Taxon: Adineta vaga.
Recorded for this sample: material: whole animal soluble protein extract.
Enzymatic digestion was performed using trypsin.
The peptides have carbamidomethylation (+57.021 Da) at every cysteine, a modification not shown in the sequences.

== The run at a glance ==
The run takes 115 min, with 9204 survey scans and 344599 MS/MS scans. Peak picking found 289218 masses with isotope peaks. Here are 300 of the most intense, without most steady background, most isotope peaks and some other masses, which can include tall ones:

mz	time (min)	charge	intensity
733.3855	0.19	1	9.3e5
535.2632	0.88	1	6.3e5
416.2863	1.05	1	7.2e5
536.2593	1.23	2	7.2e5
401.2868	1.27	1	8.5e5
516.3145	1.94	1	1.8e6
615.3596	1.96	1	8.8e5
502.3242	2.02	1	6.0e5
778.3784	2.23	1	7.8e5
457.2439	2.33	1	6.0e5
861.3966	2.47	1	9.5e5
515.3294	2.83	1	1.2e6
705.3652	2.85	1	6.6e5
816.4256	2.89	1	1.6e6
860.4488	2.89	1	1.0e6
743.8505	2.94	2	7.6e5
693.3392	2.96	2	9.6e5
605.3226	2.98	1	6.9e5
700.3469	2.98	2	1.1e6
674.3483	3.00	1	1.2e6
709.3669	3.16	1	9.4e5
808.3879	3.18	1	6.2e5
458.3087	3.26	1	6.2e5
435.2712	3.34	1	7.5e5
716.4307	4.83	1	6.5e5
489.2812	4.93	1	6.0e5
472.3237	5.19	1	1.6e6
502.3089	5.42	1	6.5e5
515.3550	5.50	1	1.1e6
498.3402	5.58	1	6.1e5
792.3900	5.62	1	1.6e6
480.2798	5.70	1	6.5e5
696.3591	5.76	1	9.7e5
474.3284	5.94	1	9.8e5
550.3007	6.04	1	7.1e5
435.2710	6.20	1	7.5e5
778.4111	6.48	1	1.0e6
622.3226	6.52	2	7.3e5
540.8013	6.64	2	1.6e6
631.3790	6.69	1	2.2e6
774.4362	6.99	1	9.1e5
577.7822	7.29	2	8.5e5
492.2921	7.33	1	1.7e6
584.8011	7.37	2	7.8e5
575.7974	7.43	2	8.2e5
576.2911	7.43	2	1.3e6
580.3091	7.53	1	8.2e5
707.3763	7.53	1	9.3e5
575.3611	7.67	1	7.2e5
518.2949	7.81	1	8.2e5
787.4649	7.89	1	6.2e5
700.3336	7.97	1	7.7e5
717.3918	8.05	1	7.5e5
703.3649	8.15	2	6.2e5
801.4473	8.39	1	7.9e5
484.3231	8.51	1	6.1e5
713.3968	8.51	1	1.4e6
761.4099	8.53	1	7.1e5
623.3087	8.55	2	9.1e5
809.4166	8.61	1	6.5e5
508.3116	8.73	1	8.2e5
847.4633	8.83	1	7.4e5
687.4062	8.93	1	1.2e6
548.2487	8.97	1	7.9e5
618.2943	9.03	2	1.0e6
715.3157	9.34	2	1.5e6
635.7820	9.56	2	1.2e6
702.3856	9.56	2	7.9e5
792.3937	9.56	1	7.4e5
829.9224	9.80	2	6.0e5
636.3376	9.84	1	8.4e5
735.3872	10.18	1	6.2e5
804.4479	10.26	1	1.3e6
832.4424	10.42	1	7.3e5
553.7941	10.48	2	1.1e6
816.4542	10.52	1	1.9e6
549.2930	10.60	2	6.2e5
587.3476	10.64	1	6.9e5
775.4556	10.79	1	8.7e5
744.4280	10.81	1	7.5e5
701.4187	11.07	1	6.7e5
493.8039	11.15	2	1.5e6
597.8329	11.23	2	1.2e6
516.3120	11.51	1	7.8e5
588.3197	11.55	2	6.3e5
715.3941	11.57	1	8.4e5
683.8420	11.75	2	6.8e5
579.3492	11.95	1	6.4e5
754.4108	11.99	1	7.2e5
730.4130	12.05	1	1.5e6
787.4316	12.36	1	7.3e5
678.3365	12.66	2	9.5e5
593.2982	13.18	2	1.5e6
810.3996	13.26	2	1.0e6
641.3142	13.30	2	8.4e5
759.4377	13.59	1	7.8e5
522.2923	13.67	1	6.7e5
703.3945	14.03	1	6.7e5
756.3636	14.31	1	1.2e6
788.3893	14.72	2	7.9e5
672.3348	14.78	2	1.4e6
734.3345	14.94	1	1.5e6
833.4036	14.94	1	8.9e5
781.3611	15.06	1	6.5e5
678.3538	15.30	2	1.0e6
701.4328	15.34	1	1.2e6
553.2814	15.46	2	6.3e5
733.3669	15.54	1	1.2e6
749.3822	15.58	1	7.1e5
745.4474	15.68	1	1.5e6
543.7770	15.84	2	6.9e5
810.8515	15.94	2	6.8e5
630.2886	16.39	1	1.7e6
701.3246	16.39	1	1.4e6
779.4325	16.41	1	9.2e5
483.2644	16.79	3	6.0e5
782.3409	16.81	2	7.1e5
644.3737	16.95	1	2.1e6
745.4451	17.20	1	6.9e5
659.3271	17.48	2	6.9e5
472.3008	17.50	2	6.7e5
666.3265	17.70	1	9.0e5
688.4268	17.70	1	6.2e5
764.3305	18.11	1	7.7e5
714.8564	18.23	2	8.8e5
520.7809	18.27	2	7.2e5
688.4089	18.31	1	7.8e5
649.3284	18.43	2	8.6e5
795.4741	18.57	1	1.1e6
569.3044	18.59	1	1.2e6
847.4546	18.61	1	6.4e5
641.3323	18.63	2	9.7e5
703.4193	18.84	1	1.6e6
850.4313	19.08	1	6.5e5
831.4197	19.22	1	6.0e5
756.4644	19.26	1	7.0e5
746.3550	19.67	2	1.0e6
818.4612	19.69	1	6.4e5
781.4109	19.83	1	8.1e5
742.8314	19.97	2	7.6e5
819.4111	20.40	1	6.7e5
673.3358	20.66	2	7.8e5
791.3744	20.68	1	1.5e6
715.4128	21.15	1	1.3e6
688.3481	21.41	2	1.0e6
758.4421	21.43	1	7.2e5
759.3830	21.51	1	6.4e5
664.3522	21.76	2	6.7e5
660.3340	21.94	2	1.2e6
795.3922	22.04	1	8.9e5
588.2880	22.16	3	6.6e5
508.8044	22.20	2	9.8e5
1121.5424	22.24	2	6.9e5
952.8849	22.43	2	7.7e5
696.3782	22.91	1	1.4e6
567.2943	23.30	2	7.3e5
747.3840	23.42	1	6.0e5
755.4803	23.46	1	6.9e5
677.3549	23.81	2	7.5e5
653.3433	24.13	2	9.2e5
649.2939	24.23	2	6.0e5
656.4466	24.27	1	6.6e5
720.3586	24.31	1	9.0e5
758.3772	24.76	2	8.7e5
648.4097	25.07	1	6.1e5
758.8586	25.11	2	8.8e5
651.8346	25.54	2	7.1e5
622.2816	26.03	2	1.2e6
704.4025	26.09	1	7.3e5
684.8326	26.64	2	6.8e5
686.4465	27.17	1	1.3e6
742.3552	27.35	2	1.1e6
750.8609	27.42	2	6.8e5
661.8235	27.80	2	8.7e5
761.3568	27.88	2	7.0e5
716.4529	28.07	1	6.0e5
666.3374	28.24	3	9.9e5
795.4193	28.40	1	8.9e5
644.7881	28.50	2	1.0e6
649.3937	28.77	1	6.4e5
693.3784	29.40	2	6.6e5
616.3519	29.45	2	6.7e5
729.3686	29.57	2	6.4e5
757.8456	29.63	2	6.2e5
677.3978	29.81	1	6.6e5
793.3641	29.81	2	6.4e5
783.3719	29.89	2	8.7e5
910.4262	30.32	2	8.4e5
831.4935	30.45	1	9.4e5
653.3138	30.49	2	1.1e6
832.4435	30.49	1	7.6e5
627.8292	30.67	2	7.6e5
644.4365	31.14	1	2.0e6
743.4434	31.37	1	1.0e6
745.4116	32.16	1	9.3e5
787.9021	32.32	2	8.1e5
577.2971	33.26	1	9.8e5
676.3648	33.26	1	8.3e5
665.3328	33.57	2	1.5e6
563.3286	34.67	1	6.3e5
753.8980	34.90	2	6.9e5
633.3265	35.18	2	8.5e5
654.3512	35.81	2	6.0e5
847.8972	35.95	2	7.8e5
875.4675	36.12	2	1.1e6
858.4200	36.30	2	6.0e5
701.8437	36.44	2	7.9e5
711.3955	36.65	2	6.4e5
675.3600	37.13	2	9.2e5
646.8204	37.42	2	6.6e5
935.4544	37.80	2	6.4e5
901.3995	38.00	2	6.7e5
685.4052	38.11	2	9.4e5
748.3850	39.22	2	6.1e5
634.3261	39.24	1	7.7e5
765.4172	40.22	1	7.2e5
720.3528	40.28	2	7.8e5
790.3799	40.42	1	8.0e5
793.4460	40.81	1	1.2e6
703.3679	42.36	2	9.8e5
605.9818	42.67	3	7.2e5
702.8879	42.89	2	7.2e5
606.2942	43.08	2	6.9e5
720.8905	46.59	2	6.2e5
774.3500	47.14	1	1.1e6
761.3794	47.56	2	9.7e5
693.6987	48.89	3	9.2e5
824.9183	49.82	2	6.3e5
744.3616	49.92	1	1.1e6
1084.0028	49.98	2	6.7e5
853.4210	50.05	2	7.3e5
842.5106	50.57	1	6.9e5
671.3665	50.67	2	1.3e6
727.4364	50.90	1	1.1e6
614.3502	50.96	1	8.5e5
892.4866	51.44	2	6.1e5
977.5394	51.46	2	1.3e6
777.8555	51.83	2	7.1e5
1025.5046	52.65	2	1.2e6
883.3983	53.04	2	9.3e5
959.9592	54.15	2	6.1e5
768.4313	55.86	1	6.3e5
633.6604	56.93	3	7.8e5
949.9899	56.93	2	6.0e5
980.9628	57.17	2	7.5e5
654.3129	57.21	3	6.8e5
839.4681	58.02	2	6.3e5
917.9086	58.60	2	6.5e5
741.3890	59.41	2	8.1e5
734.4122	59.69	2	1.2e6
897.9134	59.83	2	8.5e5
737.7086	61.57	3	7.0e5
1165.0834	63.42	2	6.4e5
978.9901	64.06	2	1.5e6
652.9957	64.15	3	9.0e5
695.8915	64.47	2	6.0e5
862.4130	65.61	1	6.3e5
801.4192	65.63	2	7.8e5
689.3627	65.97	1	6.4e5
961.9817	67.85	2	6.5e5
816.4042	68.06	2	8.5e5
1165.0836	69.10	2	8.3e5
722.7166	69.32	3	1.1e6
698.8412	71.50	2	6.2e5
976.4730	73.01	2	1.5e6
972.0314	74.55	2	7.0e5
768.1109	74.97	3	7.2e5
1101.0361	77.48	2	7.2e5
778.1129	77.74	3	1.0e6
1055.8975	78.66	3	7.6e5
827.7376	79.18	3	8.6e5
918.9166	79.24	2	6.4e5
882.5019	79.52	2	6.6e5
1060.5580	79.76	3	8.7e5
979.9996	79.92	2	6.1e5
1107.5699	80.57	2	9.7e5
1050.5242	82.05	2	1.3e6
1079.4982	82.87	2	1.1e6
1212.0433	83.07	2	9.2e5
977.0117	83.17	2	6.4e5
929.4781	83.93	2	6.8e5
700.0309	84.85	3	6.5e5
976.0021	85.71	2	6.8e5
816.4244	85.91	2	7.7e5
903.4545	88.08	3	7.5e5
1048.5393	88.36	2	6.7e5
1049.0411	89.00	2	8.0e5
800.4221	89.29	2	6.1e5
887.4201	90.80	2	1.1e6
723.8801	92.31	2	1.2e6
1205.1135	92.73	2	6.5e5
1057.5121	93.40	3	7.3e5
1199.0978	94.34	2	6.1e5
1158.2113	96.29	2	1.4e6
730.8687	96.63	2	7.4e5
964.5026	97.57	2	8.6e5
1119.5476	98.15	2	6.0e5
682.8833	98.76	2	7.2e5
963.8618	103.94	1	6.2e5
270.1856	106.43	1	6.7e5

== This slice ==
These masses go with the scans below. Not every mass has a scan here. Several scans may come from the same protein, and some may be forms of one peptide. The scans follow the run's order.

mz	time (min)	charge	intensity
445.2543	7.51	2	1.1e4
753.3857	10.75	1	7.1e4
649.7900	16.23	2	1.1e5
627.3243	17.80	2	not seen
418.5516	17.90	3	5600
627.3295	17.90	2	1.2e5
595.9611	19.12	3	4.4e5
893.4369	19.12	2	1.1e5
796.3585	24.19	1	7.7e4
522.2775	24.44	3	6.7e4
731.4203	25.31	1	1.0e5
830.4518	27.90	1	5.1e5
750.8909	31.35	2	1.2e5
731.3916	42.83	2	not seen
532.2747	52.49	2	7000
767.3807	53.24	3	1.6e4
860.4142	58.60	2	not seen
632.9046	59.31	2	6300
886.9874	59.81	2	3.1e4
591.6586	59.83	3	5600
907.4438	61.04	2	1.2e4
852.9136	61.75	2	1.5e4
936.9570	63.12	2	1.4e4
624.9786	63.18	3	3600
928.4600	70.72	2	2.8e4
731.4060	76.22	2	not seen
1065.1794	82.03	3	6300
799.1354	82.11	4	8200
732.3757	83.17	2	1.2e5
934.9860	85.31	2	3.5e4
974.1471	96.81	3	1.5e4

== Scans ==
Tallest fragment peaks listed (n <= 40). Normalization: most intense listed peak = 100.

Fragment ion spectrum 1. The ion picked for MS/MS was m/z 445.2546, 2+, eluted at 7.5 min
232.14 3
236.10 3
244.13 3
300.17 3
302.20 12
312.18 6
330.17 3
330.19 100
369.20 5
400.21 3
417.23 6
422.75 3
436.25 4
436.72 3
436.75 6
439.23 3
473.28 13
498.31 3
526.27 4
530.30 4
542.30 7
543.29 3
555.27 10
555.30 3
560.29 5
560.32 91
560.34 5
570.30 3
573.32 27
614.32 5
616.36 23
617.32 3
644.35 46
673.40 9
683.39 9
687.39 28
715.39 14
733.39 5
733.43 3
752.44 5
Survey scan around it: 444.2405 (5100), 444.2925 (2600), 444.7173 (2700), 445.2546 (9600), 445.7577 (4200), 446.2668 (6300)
Match: not identified

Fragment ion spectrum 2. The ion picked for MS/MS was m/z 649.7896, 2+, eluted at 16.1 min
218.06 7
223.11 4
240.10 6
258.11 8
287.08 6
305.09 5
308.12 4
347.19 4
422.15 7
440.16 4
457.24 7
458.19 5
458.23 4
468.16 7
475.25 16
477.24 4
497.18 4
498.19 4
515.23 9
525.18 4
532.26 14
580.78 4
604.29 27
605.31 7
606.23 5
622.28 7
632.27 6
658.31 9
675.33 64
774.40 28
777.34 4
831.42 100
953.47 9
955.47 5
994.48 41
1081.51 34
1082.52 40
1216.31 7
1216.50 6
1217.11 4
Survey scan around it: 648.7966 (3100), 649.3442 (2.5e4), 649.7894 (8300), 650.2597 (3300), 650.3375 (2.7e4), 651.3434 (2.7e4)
Match: GCSYGVAEQEAK
Estimated confidence: very strong, 99%
Also possible: none
Fragment ions: 831.42 y8+, 675.33 y6+, 994.48 y9+, 1082.52 y10+ iso1, 1081.51 y10+, 774.40 y7+, 604.29 y5+, 475.25 y4+, 532.26 y10-H2O++, 658.31 y6-NH3+, 468.16 b4+, 218.06 b2+, 457.24 y4-H2O+, 287.08 b3-H2O+, 458.19 internal AEQE, 305.09 b3+, 606.23 b6-H2O+, 440.16 a4+, 525.18 b5+, 497.18 a5+, 458.23 y4-NH3+, 347.19 y3+, 308.12 internal SYG

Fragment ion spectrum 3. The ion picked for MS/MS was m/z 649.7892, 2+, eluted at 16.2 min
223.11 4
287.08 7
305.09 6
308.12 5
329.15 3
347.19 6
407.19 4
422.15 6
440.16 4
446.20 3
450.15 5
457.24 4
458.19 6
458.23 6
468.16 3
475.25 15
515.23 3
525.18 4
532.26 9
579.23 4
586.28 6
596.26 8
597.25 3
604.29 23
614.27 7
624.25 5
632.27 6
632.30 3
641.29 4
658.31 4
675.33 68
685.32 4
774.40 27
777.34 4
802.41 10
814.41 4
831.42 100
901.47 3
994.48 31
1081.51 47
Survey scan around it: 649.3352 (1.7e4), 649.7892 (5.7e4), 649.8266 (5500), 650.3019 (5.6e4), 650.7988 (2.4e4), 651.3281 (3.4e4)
The same precursor as scan 2 and at about the same time. The peaks in common include that scan's y3+, y4+, y5+, y6+, y7+, y8+, y9+ and y10+.
Match: GCSYGVAEQEAK
Estimated confidence: very strong, 99%
Also possible: none
Fragment ions: 831.42 y8+, 675.33 y6+, 1081.51 y10+, 994.48 y9+, 774.40 y7+, 604.29 y5+, 475.25 y4+, 532.26 y10-H2O++, 287.08 b3-H2O+, 458.23 y4-NH3+, 305.09 b3+, 458.19 internal AEQE, 586.28 y5-H2O+, 347.19 y3+, 450.15 b4-H2O+, 624.25 b6+, 308.12 internal SYG, 440.16 a4+, 658.31 y6-NH3+, 407.19 internal SYGV, 457.24 y4-H2O+, 525.18 b5+, 329.15 internal AEQ, 468.16 b4+

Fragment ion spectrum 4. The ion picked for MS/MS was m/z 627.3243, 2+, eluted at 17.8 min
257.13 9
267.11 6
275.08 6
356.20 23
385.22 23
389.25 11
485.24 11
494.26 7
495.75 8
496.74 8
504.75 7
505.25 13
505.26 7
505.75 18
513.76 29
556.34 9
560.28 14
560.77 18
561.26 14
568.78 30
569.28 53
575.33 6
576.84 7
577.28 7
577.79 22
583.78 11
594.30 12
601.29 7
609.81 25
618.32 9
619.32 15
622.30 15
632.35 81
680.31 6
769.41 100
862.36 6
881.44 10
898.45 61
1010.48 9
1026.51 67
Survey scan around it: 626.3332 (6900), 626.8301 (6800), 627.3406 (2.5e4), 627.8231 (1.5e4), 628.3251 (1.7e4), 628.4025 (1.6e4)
Match: VQQEHGWLTR
Estimated confidence: very strong, 99%
Also possible: none
Fragment ions: 769.41 y6+, 632.35 y5+, 1026.51 y8+, 898.45 y7+, 569.28 y9-NH3++, 568.78 y9-H2O++, 513.76 y8++, 385.22 y6++, 356.20 b3+, 577.79 y9++, 622.30 b5+, 505.25 y8-NH3++, 594.30 a5+, 485.24 b4+, 389.25 y3+, 881.44 y7-NH3+, 618.32 prec-H2O++, 494.26 internal HGWL, 504.75 y8-H2O++, 575.33 y4+, 267.11 internal EH

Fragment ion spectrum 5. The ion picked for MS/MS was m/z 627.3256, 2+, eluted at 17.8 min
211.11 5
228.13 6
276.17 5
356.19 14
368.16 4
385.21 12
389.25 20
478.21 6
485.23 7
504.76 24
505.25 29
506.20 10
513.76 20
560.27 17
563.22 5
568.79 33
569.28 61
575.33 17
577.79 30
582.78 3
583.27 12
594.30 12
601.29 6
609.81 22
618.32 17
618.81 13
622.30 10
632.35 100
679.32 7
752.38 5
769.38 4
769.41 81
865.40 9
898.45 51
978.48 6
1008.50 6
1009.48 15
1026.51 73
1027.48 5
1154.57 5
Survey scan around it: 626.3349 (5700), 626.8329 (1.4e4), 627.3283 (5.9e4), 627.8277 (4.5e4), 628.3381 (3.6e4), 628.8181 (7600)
Same precursor as scan 4 and at about the same time. Shared peaks include that scan's y4+, y5+, y6+, y6++, y7+, y8+, y8++ and y9++.
Match: VQQEHGWLTR
Estimated confidence: very strong, 99%
Also possible: none
Fragment ions: 632.35 y5+, 769.41 y6+, 1026.51 y8+, 569.28 y9-NH3++, 898.45 y7+, 568.79 y9-H2O++, 577.79 y9++, 505.25 y8-NH3++, 504.76 y8-H2O++, 513.76 y8++, 389.25 y3+, 618.32 prec-H2O++, 575.33 y4+, 1009.48 y8-NH3+, 356.19 b3+, 618.81 prec-NH3++, 385.21 y6++, 594.30 a5+, 622.30 b5+, 865.40 b7+, 485.23 b4+, 679.32 b6+, 1008.50 y8-H2O+, 978.48 b8+, 228.13 b2+, 752.38 y6-NH3+, 1154.57 y9+, 276.17 y2+, 211.11 b2-NH3+

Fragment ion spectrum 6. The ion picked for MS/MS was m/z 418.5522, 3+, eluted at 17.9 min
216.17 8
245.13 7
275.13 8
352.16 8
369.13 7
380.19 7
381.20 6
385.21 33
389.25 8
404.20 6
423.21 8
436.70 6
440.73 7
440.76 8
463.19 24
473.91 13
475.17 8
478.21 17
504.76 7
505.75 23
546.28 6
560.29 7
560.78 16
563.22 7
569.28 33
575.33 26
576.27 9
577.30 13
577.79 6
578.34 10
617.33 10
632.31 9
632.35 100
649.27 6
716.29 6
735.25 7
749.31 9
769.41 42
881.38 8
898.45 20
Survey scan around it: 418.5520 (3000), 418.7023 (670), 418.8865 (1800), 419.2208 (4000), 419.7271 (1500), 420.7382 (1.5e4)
The same neutral mass as scan 4, at another charge and at about the same time. Recurring here: that scan's y3+, y4+, y5+, y6+, y6++, y7+ and y9++.
Match: VQQEHGWLTR
Estimated confidence: very strong, 99%
Also possible: none
Fragment ions: 632.35 y5+, 769.41 y6+, 385.21 y6++, 569.28 y9-NH3++, 575.33 y4+, 898.45 y7+, 389.25 y3+, 440.73 y7-H2O++, 577.79 y9++

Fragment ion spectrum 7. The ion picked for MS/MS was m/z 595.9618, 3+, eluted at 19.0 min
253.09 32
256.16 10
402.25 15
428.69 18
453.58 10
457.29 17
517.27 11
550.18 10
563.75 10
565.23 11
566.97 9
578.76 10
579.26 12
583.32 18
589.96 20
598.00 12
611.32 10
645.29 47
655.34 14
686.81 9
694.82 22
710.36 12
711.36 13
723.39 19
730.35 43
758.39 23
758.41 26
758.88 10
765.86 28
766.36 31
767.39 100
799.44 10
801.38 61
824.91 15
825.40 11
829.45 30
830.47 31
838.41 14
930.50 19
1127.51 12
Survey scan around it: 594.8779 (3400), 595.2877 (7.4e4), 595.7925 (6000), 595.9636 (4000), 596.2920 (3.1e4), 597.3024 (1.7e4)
Match: AIAAAVYCQDHEPGKR
Estimated confidence: very strong, 99%
Also possible: none
Fragment ions: 801.38 y14++, 645.29 y10++, 730.35 y12++, 765.86 y13++, 694.82 y11++, 589.96 prec-H2O+++, 723.39 y6+, 457.29 y4+, 838.41 y7+, 563.75 y9++, 256.16 b3+

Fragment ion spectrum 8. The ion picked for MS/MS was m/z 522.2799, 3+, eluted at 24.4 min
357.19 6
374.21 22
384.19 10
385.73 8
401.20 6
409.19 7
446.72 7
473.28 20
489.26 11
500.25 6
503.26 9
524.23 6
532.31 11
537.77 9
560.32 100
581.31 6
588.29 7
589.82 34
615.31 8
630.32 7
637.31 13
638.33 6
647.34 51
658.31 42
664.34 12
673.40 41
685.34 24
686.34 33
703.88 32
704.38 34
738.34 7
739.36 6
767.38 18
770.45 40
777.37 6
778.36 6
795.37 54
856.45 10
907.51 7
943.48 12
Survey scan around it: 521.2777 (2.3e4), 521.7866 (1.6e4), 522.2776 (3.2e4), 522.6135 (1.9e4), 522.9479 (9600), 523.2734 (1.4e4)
Match: GTLDDRHPLSVGAAR
Estimated confidence: very strong, 99%
Also possible: none
Fragment ions: 560.32 y6+, 795.37 b7+, 647.34 y12++, 658.31 b6+, 673.40 y7+, 770.45 y8+, 704.38 y13++ iso1, 589.82 y11++, 703.88 y13++, 374.21 y4+, 473.28 y5+, 767.38 a7+, 532.31 y10++, 537.77 b10-H2O++, 503.26 b9++, 385.73 y8++, 907.51 y9+, 630.32 a6+, 446.72 b8++, 409.19 internal DRH, 357.19 y4-NH3+, 777.37 b7-H2O+, 500.25 internal LDDR, 581.31 y11-NH3++, 638.33 y12-H2O++

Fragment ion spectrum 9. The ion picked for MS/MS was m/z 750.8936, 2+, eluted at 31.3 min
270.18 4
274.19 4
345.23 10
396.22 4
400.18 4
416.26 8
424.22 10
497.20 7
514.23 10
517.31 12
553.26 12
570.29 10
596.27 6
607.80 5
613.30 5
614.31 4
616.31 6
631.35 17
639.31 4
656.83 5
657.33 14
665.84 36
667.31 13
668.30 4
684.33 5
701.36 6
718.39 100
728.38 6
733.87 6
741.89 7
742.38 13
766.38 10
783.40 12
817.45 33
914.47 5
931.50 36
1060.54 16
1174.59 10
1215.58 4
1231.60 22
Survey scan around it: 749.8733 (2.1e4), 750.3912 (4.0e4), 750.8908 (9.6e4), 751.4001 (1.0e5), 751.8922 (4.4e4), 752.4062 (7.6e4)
Match: no confident match

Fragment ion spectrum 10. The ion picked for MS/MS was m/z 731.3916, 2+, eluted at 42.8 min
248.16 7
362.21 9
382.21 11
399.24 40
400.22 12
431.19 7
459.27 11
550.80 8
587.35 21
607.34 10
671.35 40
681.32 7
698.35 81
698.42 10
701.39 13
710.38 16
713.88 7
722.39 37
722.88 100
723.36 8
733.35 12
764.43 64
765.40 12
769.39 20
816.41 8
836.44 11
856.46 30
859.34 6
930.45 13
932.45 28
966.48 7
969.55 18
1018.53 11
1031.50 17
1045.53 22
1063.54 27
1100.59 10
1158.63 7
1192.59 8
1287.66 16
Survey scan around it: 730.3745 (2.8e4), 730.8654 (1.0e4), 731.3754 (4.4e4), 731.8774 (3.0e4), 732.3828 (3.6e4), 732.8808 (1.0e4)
Match: RLEPSDAYLLER
Estimated confidence: very strong, 99%
Also possible: none
Fragment ions: 722.88 prec-NH3++, 698.35 b6+, 764.43 y6+, 399.24 b3+, 722.39 prec-H2O++, 932.45 b8+, 1063.54 y9+, 1045.53 b9+, 769.39 b7+, 1287.66 b11+, 400.22 y3-NH3+, 382.21 b3-NH3+, 1192.59 y10+, 681.32 b6-NH3+, 966.48 y8+, 1158.63 b10+
Looks chimeric with: GPEFTNDNPLETK (2+), giving 248.16 y2+, 431.19 b4+, 816.41 y7+, 930.45 y8+, 1031.50 y9+

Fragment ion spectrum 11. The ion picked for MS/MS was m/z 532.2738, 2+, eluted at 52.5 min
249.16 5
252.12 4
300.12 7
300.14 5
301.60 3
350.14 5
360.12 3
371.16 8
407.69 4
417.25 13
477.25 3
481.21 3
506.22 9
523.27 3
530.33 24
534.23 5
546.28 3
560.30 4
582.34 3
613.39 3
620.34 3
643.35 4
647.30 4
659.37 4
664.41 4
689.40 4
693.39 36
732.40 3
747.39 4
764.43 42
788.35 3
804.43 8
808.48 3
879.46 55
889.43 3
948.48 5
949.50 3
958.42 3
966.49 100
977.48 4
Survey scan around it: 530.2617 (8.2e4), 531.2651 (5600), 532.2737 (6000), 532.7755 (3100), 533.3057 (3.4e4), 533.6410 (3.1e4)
Relative to scan 10, this peptide measures about 398.24 Da lighter. Recurring here: scan 10's y6+ and y8+. Moved by the same mass: that scan's b6+ to 300.12 (b3+ here), b7+ to 371.16 (b4+ here), b9+ to 647.30 (b6+ here), b11+ to 889.43 (b8+ here).
Match: PSDAYLLER
Estimated confidence: very strong, 99%
Also possible: none
Fragment ions: 966.49 y8+, 879.46 y7+, 764.43 y6+, 693.39 y5+, 530.33 y4+, 417.25 y3+, 371.16 b4+, 300.12 b3+, 534.23 b5+, 350.14 internal DAY, 948.48 y8-H2O+, 647.30 b6+, 747.39 y6-NH3+, 523.27 prec-H2O++, 889.43 b8+

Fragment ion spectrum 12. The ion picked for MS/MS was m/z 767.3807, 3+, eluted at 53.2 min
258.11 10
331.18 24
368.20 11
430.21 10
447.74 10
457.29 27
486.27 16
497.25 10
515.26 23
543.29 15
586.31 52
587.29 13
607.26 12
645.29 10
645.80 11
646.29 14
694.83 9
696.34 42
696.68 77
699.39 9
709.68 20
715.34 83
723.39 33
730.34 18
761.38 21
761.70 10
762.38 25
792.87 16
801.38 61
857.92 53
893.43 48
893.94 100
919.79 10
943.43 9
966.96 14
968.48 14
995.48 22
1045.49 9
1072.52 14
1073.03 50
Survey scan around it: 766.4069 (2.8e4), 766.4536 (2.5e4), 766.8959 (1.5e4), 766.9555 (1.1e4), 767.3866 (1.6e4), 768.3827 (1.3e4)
Against scan 7, the neutral mass is about 514.26 Da heavier. Recurring here: that scan's y4+, y6+, y10++, y11++, y12++ and y14++.
Match: GVGPGFAIAAAVYCQDHEPGKR
Estimated confidence: very strong, 99%
Also possible: none
Fragment ions: 893.94 y16++ iso1, 696.68 y19+++ iso1, 801.38 y14++, 857.92 y15++, 893.43 y16++, 696.34 y19+++, 723.39 y6+, 457.29 y4+, 515.26 b6+, 995.48 y18++, 761.38 prec-H2O+++, 730.34 y12++, 486.27 internal PGFAI, 792.87 y14-NH3++, 1072.52 y20++, 966.96 y17++, 368.20 b5+, 497.25 b6-H2O+, 645.29 y10++, 761.70 prec-NH3+++, 699.39 b8+, 694.83 y11++

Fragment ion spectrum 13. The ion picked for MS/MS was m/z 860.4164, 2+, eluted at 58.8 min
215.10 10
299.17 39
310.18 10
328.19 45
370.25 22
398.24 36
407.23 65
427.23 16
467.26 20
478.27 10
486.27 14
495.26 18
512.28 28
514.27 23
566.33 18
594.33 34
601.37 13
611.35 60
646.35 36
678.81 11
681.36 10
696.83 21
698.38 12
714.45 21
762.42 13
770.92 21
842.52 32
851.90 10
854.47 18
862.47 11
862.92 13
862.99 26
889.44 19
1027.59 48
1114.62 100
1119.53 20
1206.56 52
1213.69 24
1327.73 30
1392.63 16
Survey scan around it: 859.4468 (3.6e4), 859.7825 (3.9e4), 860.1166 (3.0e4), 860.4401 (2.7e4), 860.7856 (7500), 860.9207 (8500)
Match: IKQCPEDSNGIAPYK
Estimated confidence: weak, 55%
Also possible: none
Fragment ions: 407.23 y3+, 370.25 b3+, 762.42 y7+, 310.18 y2+, 478.27 y4+

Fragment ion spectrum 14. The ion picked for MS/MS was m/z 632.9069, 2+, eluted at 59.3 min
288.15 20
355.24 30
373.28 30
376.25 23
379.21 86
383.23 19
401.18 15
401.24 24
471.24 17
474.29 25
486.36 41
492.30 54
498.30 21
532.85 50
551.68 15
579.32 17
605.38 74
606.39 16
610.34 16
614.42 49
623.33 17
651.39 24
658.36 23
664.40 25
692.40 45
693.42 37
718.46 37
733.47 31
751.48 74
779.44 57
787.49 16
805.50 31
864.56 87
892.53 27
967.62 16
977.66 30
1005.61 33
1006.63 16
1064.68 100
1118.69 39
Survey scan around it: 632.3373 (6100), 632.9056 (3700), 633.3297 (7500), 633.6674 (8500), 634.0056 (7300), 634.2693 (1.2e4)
Match: SISILHQILLK
Estimated confidence: strong, 90%
Also possible: none
Fragment ions: 1064.68 y9+, 864.56 y7+, 379.21 internal LHQ, 751.48 y6+, 779.44 b7+, 492.30 internal ILHQ, 532.85 y9++, 614.42 y5+, 486.36 y4+, 1118.69 b10+, 1005.61 b9+, 977.66 y8+, 373.28 y3+, 355.24 internal QIL, 892.53 b8+, 401.24 b4+, 651.39 b6+, 376.25 y6++, 288.15 b3+, 383.23 b4-H2O+

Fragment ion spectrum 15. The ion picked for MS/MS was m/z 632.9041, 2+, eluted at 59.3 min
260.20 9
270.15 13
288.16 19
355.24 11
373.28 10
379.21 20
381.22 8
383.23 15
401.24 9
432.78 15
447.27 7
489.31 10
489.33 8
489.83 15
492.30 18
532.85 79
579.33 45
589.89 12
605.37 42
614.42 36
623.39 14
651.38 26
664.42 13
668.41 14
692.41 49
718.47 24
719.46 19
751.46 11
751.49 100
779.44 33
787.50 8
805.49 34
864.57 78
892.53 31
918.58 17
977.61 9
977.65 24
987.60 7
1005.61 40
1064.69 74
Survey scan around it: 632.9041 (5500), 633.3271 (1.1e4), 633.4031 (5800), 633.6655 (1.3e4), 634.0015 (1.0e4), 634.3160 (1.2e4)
Same precursor as scan 14 and at about the same time. Recurring here: scan 14's b9+, y3+, y5+, y6+, y7+, y8+, y9+ and y9++.
Match: SISILHQILLK
Estimated confidence: strong, 85%
Also possible: none
Fragment ions: 751.49 y6+, 532.85 y9++, 864.57 y7+, 1064.69 y9+, 1005.61 b9+, 614.42 y5+, 779.44 b7+, 892.53 b8+, 651.38 b6+, 977.65 y8+, 379.21 internal LHQ, 288.16 b3+, 492.30 internal ILHQ, 383.23 b4-H2O+, 623.39 a6+, 270.15 b3-H2O+, 355.24 internal QIL, 373.28 y3+, 401.24 b4+, 260.20 y2+, 977.61 a9+, 381.22 b7-H2O++, 489.33 y8++, 987.60 b9-H2O+

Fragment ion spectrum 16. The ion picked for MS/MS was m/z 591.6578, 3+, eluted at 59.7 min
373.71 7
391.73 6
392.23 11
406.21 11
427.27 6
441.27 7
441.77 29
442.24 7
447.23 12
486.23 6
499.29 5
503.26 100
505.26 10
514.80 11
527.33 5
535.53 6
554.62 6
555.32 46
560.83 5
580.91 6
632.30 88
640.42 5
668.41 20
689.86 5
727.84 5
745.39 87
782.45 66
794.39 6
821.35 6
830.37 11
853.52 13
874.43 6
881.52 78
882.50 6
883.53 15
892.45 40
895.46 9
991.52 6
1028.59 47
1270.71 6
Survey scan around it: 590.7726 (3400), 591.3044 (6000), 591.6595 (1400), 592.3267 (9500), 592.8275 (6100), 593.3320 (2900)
Match: TRPSIINVFIEPSSGR
Estimated confidence: very strong, 99%
Also possible: none
Fragment ions: 503.26 y5+, 632.30 y6+, 745.39 y7+, 881.52 b8+, 782.45 b7+, 1028.59 b9+, 555.32 b5+, 892.45 y8+, 668.41 b6+, 514.80 b9++, 406.21 y4+, 441.27 b8++, 442.24 b4+, 991.52 y9+, 391.73 b7++, 1270.71 b11+, 874.43 y8-H2O+, 486.23 y5-NH3+, 527.33 a5+, 640.42 a6+

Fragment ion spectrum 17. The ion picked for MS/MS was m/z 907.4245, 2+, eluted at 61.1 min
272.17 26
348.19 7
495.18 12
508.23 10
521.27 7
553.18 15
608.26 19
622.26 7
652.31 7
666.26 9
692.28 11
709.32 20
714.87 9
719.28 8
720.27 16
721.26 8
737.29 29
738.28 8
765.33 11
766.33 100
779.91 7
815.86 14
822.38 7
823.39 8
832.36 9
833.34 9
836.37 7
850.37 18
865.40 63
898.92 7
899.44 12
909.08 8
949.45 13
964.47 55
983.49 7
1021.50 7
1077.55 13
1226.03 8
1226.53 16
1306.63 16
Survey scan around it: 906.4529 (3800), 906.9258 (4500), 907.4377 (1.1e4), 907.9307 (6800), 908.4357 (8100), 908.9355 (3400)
Match: LAYCNDIVVGTLCCR
Estimated confidence: very strong, 99%
Also possible: none
Fragment ions: 766.33 y6+, 865.40 y7+, 964.47 y8+, 737.29 b6+, 709.32 y5+, 608.26 y4+, 850.37 b7+, 720.27 b6-NH3+, 1306.63 y11+, 949.45 b8+, 1077.55 y9+, 495.18 y3+, 508.23 b4+, 833.34 b7-NH3+, 832.36 b7-H2O+, 719.28 b6-H2O+, 898.92 prec-NH3++, 822.38 a7+, 348.19 b3+, 622.26 b5+

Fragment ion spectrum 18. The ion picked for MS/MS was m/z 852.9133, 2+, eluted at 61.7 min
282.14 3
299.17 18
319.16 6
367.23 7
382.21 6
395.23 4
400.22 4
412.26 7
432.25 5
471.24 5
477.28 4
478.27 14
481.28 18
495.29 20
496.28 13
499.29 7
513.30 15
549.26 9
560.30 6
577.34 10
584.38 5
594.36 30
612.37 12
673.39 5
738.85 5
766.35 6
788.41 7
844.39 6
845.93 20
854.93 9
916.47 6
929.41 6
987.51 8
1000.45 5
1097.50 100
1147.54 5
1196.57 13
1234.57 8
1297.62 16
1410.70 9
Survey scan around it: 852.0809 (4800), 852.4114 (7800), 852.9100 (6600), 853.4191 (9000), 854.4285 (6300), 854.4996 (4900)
Match: IDLESCAQDLQIGDK
Estimated confidence: very strong, 99%
Also possible: none
Fragment ions: 1234.57 y11+, 987.51 y9+, 788.41 y7+, 319.16 y3+, 916.47 y8+, 560.30 y5+, 844.39 prec-NH3++, 432.25 y4+, 1147.54 y10+, 673.39 y6+, 738.85 y13++, 471.24 b4+

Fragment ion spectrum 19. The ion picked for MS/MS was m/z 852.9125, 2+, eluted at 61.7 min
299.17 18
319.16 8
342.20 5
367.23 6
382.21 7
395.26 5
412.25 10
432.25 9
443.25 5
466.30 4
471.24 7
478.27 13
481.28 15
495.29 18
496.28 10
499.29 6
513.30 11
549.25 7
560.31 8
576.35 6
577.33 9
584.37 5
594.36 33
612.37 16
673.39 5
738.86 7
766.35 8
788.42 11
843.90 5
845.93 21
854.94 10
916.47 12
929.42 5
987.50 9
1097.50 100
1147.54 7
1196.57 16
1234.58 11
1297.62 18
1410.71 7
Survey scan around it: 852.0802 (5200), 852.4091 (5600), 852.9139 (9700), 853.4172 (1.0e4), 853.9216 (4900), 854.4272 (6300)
The same precursor as scan 18 and at about the same time. Shared peaks include that scan's y5+, y6+, y7+, y8+, y9+, y10+, y11+ and y13++.
Match: IDLESCAQDLQIGDK
Estimated confidence: very strong, 99%
Also possible: none
Fragment ions: 299.17 internal QIG, 916.47 y8+, 788.42 y7+, 1234.58 y11+, 412.25 internal LQIG, 432.25 y4+, 987.50 y9+, 560.31 y5+, 319.16 y3+, 471.24 b4+, 1147.54 y10+, 738.86 y13++, 673.39 y6+, 342.20 b3+, 843.90 prec-H2O++, 443.25 a4+

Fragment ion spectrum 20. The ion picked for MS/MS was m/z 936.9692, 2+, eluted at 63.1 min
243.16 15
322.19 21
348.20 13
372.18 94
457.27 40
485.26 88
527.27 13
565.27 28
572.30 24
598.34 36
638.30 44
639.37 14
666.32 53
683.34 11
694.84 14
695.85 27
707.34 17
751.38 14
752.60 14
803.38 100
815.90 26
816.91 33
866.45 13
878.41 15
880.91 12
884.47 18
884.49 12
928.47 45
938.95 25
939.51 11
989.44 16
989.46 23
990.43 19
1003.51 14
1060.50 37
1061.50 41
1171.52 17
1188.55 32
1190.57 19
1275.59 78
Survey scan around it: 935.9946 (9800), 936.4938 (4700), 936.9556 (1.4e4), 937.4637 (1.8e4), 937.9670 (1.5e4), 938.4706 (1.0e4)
Match: LEELISQAWHTNEFR
Estimated confidence: very strong, 99%
Also possible: none
Fragment ions: 803.38 y6+, 372.18 b3+, 485.26 b4+, 1275.59 y10+, 666.32 y5+, 638.30 y10++, 1061.50 y8+ iso1, 457.27 a4+, 1060.50 y8+, 598.34 b5+, 1188.55 y9+, 565.27 y4+, 815.90 y13++, 989.46 y7+, 322.19 y2+, 884.47 b8+, 751.38 y12++, 694.84 y11++, 866.45 b8-H2O+

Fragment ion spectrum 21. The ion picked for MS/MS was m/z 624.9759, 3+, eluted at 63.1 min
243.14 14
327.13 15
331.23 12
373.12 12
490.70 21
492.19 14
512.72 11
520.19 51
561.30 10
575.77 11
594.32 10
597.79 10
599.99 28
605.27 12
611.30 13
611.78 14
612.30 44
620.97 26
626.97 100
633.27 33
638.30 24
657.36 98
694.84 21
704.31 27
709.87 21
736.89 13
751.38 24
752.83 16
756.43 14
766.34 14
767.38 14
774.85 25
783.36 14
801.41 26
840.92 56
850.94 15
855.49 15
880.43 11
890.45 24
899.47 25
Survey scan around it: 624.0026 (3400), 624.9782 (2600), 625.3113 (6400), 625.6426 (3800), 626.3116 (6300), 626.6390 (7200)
Same neutral mass as scan 20, in a different charge state and at about the same time. The peaks in common include scan 20's y10++, y11++ and y12++.
Match: LEELISQAWHTNEFR
Estimated confidence: strong, 85%
Also possible: none
Fragment ions: 638.30 y10++, 751.38 y12++, 694.84 y11++, 243.14 b2+, 880.43 y14++

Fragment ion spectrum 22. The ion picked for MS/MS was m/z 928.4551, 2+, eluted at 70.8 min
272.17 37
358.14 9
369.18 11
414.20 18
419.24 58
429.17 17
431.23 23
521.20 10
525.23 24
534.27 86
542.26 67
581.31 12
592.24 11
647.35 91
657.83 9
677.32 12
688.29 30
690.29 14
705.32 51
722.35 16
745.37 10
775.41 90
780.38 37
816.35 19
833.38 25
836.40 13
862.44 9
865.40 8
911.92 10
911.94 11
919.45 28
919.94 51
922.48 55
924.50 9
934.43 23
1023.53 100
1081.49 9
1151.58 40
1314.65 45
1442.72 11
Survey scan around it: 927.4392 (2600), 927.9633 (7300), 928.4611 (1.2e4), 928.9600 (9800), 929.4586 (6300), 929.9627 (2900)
Match: LADNQYQTFQIDFPR
Estimated confidence: very strong, 99%
Also possible: none
Fragment ions: 1023.53 y8+, 647.35 y5+, 775.41 y6+, 534.27 y4+, 542.26 b5+, 419.24 y3+, 922.48 y7+, 919.94 prec-NH3++, 705.32 b6+, 1314.65 y10+, 1151.58 y9+, 272.17 y2+, 688.29 b6-NH3+, 919.45 prec-H2O++, 833.38 b7+, 525.23 b5-NH3+, 934.43 b8+, 816.35 b7-NH3+, 414.20 b4+, 429.17 internal ADNQ, 836.40 y13++, 677.32 a6+, 1442.72 y11+, 521.20 internal DNQY, 1081.49 b9+, 358.14 internal DNQ, 657.83 y10++

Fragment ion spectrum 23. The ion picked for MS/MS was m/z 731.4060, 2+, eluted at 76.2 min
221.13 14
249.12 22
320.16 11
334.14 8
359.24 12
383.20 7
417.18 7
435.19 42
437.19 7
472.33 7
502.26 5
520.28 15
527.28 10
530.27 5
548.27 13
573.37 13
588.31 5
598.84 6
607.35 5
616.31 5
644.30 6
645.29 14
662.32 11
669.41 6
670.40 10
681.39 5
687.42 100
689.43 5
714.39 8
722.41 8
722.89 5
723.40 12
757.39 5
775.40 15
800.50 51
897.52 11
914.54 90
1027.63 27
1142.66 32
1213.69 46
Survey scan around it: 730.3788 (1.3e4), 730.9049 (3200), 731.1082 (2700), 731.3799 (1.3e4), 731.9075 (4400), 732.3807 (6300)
Match: TFADLNINTLALR
Estimated confidence: very strong, 99%
Also possible: none
Fragment ions: 687.42 y6+, 914.54 y8+, 800.50 y7+, 1213.69 y11+, 435.19 b4+, 1142.66 y10+, 1027.63 y9+, 249.12 b2+, 775.40 b7+, 520.28 a5+, 645.29 b6-NH3+, 221.13 a2+, 573.37 y5+, 548.27 b5+, 359.24 y3+, 897.52 y8-NH3+, 320.16 b3+, 662.32 b6+, 670.40 y6-NH3+, 334.14 internal FAD, 722.41 prec-H2O++, 417.18 b4-H2O+, 472.33 y4+, 669.41 y6-H2O+, 644.30 b6-H2O+, 722.89 prec-NH3++, 607.35 y11++, 757.39 b7-H2O+, 530.27 b5-H2O+

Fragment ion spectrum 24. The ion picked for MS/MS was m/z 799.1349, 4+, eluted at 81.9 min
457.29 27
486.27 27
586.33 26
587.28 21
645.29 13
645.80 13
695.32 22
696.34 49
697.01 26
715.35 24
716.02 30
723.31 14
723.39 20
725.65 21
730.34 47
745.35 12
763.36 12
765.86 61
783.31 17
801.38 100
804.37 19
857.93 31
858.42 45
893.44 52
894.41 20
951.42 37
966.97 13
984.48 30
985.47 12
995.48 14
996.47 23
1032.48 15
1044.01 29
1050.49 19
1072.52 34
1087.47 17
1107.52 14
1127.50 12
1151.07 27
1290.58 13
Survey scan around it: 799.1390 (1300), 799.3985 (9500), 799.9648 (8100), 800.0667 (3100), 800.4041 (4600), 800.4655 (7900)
Compared with scan 12, this peptide measures about 893.39 Da heavier. Shared peaks include scan 12's y12++, y14++, y15++, y16++, y17++, y18++, y19+++ and y20++.
Match: LDAGTFGTMGVGPGFAIAAAVYCQDHEPGKR
Estimated confidence: very strong, 99%
Also possible: none
Fragment ions: 801.38 y14++, 765.86 y13++, 893.44 y16++, 696.34 y19+++, 730.34 y12++, 858.42 y15++ iso1, 951.42 b10+, 1072.52 y20++, 857.93 y15++, 1044.01 y19++, 486.27 internal PGFAI, 457.29 y4+, 586.33 y5+, 715.35 y20+++, 587.28 b6-H2O+, 723.39 y6+, 894.41 b9+, 1050.49 b11+, 1032.48 b11-H2O+, 1107.52 b12+, 995.48 y18++, 966.97 y17++, 645.80 y10++ iso1, 645.29 y10++, 763.36 b8+, 745.35 b8-H2O+

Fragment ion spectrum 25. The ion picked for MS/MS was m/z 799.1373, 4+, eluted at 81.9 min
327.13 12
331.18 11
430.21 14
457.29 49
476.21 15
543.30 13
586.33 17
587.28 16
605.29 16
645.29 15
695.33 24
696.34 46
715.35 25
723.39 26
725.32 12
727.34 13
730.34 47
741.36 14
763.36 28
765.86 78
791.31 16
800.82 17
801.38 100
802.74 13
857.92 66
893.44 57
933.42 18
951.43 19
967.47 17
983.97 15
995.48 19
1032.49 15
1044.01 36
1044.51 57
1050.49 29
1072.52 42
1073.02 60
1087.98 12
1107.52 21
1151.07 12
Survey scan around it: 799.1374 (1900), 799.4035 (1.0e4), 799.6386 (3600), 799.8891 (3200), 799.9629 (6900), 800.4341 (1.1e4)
Same precursor as scan 24 and at about the same time. Recurring here: scan 24's y14++, y15++, y16++, y18++, y19++, y19+++, y20++ and y20+++.
Match: LDAGTFGTMGVGPGFAIAAAVYCQDHEPGKR
Estimated confidence: very strong, 99%
Also possible: none
Fragment ions: 801.38 y14++, 765.86 y13++, 857.92 y15++, 1073.02 y20++ iso1, 893.44 y16++, 1044.51 y19++ iso1, 457.29 y4+, 730.34 y12++, 696.34 y19+++, 1072.52 y20++, 1044.01 y19++, 1050.49 b11+, 763.36 b8+, 723.39 y6+, 715.35 y20+++, 1107.52 b12+, 995.48 y18++, 951.43 b10+, 933.42 b10-H2O+, 586.33 y5+, 605.29 b6+, 587.28 b6-H2O+, 645.29 y10++, 1032.49 b11-H2O+

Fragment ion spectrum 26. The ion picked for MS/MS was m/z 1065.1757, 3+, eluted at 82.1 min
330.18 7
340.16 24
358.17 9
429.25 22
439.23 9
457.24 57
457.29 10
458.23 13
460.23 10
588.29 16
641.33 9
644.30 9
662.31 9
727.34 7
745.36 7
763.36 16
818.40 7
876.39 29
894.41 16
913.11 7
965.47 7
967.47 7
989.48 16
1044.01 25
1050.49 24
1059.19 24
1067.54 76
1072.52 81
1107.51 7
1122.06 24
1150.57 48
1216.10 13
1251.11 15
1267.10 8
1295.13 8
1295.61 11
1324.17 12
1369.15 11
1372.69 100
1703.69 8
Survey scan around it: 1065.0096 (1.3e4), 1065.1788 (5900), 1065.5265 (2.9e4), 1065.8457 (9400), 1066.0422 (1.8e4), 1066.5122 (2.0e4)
Same neutral mass as scan 24, in a different charge state and at about the same time. The peaks in common include scan 24's b8+, b9+, b11+, b12+, y4+, y19++ and y20++.
Match: LDAGTFGTMGVGPGFAIAAAVYCQDHEPGKR
Estimated confidence: strong, 90%
Also possible: none
Fragment ions: 1072.52 y20++, 1150.57 y22++, 876.39 b9-H2O+, 1044.01 y19++, 1059.19 prec-H2O+++, 1122.06 y21++, 1050.49 b11+, 894.41 b9+, 763.36 b8+, 1216.10 y23++, 458.23 b5+, 1295.61 b26-H2O++, 457.29 y4+, 662.31 b7+, 644.30 b7-H2O+, 1295.13 y25++, 965.47 y28+++, 745.36 b8-H2O+, 1107.51 b12+

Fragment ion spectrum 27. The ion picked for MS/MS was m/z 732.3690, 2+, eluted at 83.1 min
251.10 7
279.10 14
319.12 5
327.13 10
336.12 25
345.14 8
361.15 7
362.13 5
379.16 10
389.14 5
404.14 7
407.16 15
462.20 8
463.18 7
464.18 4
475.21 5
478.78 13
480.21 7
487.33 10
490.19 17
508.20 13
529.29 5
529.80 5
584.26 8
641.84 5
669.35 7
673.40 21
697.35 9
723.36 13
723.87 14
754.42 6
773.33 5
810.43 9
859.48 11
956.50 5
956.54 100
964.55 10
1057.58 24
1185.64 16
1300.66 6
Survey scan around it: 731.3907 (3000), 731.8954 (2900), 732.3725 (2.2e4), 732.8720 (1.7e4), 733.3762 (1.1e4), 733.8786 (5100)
Match: YDGATPWWNLLK
Estimated confidence: very strong, 99%
Also possible: none
Fragment ions: 956.54 y7+, 336.12 b3+, 1057.58 y8+, 673.40 y5+, 490.19 b5-H2O+, 1185.64 y10+, 407.16 b4+, 723.87 prec-H2O++ iso1, 279.10 b2+, 508.20 b5+, 478.78 y7++, 723.36 prec-H2O++, 859.48 y6+, 379.16 a4+, 487.33 y4+, 697.35 internal PWWNL, 810.43 internal PWWNLL, 584.26 internal PWWN, 345.14 internal DGAT, 480.21 a5+, 251.10 a2+, 1300.66 y11+, 641.84 y11-H2O++, 389.14 b4-H2O+, 529.80 y8++ iso1, 773.33 b7-H2O+, 529.29 y8++

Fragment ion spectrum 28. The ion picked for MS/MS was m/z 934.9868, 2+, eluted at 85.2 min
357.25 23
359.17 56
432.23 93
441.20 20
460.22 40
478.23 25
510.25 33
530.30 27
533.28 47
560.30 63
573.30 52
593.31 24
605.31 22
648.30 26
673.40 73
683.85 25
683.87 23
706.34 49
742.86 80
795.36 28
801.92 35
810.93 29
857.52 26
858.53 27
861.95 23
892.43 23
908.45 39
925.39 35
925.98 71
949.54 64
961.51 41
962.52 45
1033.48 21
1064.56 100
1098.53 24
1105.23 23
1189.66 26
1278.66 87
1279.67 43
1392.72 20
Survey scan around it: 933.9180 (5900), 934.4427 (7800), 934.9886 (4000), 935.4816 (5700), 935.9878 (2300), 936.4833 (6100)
Match: FIEQYNLPFLATPMGK
Estimated confidence: strong, 90%
Also possible: none
Fragment ions: 432.23 y4+, 925.98 prec-H2O++, 533.28 y5+, 962.52 y9+ iso1, 961.51 y9+, 908.45 b7+, 795.36 b6+

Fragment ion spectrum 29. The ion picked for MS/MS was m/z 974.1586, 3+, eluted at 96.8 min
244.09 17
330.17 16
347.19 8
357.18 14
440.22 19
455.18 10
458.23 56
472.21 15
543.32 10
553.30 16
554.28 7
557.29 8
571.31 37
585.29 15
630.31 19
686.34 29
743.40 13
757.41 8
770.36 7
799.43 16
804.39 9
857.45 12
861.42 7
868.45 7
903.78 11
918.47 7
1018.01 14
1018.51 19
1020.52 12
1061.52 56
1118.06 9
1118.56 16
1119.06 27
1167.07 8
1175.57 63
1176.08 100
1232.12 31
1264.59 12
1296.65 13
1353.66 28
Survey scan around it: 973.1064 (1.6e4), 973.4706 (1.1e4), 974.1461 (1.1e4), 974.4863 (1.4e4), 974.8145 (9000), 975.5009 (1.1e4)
Match: TIDQIDLSSNLIESIDEYTFEHIPK
Estimated confidence: strong, 90%
Also possible: none
Fragment ions: 1176.08 y20++ iso1, 1175.57 y20++, 458.23 b4+, 1061.52 y18++, 571.31 b5+, 1232.12 y21++, 686.34 b6+, 1353.66 y23++, 1119.06 y19++ iso2, 1018.51 y17++ iso1, 440.22 b4-H2O+, 244.09 internal DQ, 553.30 b5-H2O+, 330.17 b3+, 1118.56 y19++ iso1, 799.43 b7+, 472.21 internal DQID, 357.18 internal IDQ, 1018.01 y17++, 1296.65 b12-NH3+, 543.32 a5+, 1118.06 y19++, 804.39 y13++, 1167.07 y20-NH3++, 554.28 b5-NH3+, 868.45 b8-H2O+

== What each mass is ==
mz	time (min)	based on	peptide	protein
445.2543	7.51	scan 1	not assigned	-
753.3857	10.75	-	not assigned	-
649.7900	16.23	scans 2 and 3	GCSYGVAEQEAK	2-hydroxyacyl-CoA lyase (A0A814J6J8)
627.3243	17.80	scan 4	VQQEHGWLTR	2-hydroxyacyl-CoA lyase (A0A814J6J8)
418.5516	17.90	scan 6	VQQEHGWLTR	2-hydroxyacyl-CoA lyase (A0A814J6J8)
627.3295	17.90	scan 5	VQQEHGWLTR	2-hydroxyacyl-CoA lyase (A0A814J6J8)
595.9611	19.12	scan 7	AIAAAVYCQDHEPGKR	2-hydroxyacyl-CoA lyase (A0A814J6J8)
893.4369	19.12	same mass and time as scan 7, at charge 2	AIAAAVYCQDHEPGKR	2-hydroxyacyl-CoA lyase (A0A814J6J8)
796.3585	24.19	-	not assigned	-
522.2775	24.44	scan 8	GTLDDRHPLSVGAAR	2-hydroxyacyl-CoA lyase (A0A814J6J8)
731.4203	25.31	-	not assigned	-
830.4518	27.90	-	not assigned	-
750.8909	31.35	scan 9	not assigned	-
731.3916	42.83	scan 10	RLEPSDAYLLER	N-terminal methionine N(alpha)-acetyltransferase NatE (A0A813WXK1)
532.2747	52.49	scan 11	PSDAYLLER	N-terminal methionine N(alpha)-acetyltransferase NatE (A0A813WXK1)
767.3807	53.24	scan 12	GVGPGFAIAAAVYCQDHEPGKR	2-hydroxyacyl-CoA lyase (A0A814J6J8)
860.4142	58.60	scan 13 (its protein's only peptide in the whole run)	IKQCPEDSNGIAPYK (uncertain)	Uncharacterized protein (A0A815QVF6), if the peptide is right (rests on one peptide)
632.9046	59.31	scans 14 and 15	SISILHQILLK	-
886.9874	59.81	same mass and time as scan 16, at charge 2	TRPSIINVFIEPSSGR	2-hydroxyacyl-CoA lyase (A0A814J6J8)
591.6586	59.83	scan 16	TRPSIINVFIEPSSGR	2-hydroxyacyl-CoA lyase (A0A814J6J8)
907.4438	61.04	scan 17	LAYCNDIVVGTLCCR	N-terminal methionine N(alpha)-acetyltransferase NatE (A0A813WXK1)
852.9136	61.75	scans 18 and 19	IDLESCAQDLQIGDK	Uncharacterized protein (A0A816EB23)
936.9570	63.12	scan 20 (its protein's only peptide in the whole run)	LEELISQAWHTNEFR	phosphoenolpyruvate carboxylase (A0A814GEA8) (rests on one peptide)
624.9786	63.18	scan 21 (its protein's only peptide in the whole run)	LEELISQAWHTNEFR	phosphoenolpyruvate carboxylase (A0A814GEA8) (rests on one peptide)
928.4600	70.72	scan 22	LADNQYQTFQIDFPR	Pyridoxal kinase (A0A814G1P9)
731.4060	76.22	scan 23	TFADLNINTLALR	Uncharacterized protein (A0A816EB23)
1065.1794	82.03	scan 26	LDAGTFGTMGVGPGFAIAAAVYCQDHEPGKR	2-hydroxyacyl-CoA lyase (A0A814J6J8)
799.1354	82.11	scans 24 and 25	LDAGTFGTMGVGPGFAIAAAVYCQDHEPGKR	2-hydroxyacyl-CoA lyase (A0A814J6J8)
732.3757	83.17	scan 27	YDGATPWWNLLK	2-hydroxyacyl-CoA lyase (A0A814J6J8)
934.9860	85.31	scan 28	FIEQYNLPFLATPMGK	2-hydroxyacyl-CoA lyase (A0A814J6J8)
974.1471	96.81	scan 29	TIDQIDLSSNLIESIDEYTFEHIPK	Uncharacterized protein (A0A816EB23)

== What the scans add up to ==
- Scans 2, 3, 4, 5, 6, 7, 8, 12, 16, 24, 25, 26, 27 and 28: 9 peptides of 2-hydroxyacyl-CoA lyase (EDS130_LOCUS16526, A0A814J6J8, Adineta ricciae). These scans cover residues 257-268, 270-300, 375-386, 451-481 and 581-606 of its 609 residues.
- Scans 10, 11 and 17: 3 peptides of N-terminal methionine N(alpha)-acetyltransferase NatE (EDS130_LOCUS23143, A0A813WXK1, Adineta ricciae). These scans cover residues 67-81 and 160-171 of its 194 residues.
- Scans 18, 19, 23 and 29: 3 peptides of Uncharacterized protein (EDS130_LOCUS3838, A0A816EB23, Adineta ricciae). These scans cover residues 73-100 and 276-300 of its 489 residues.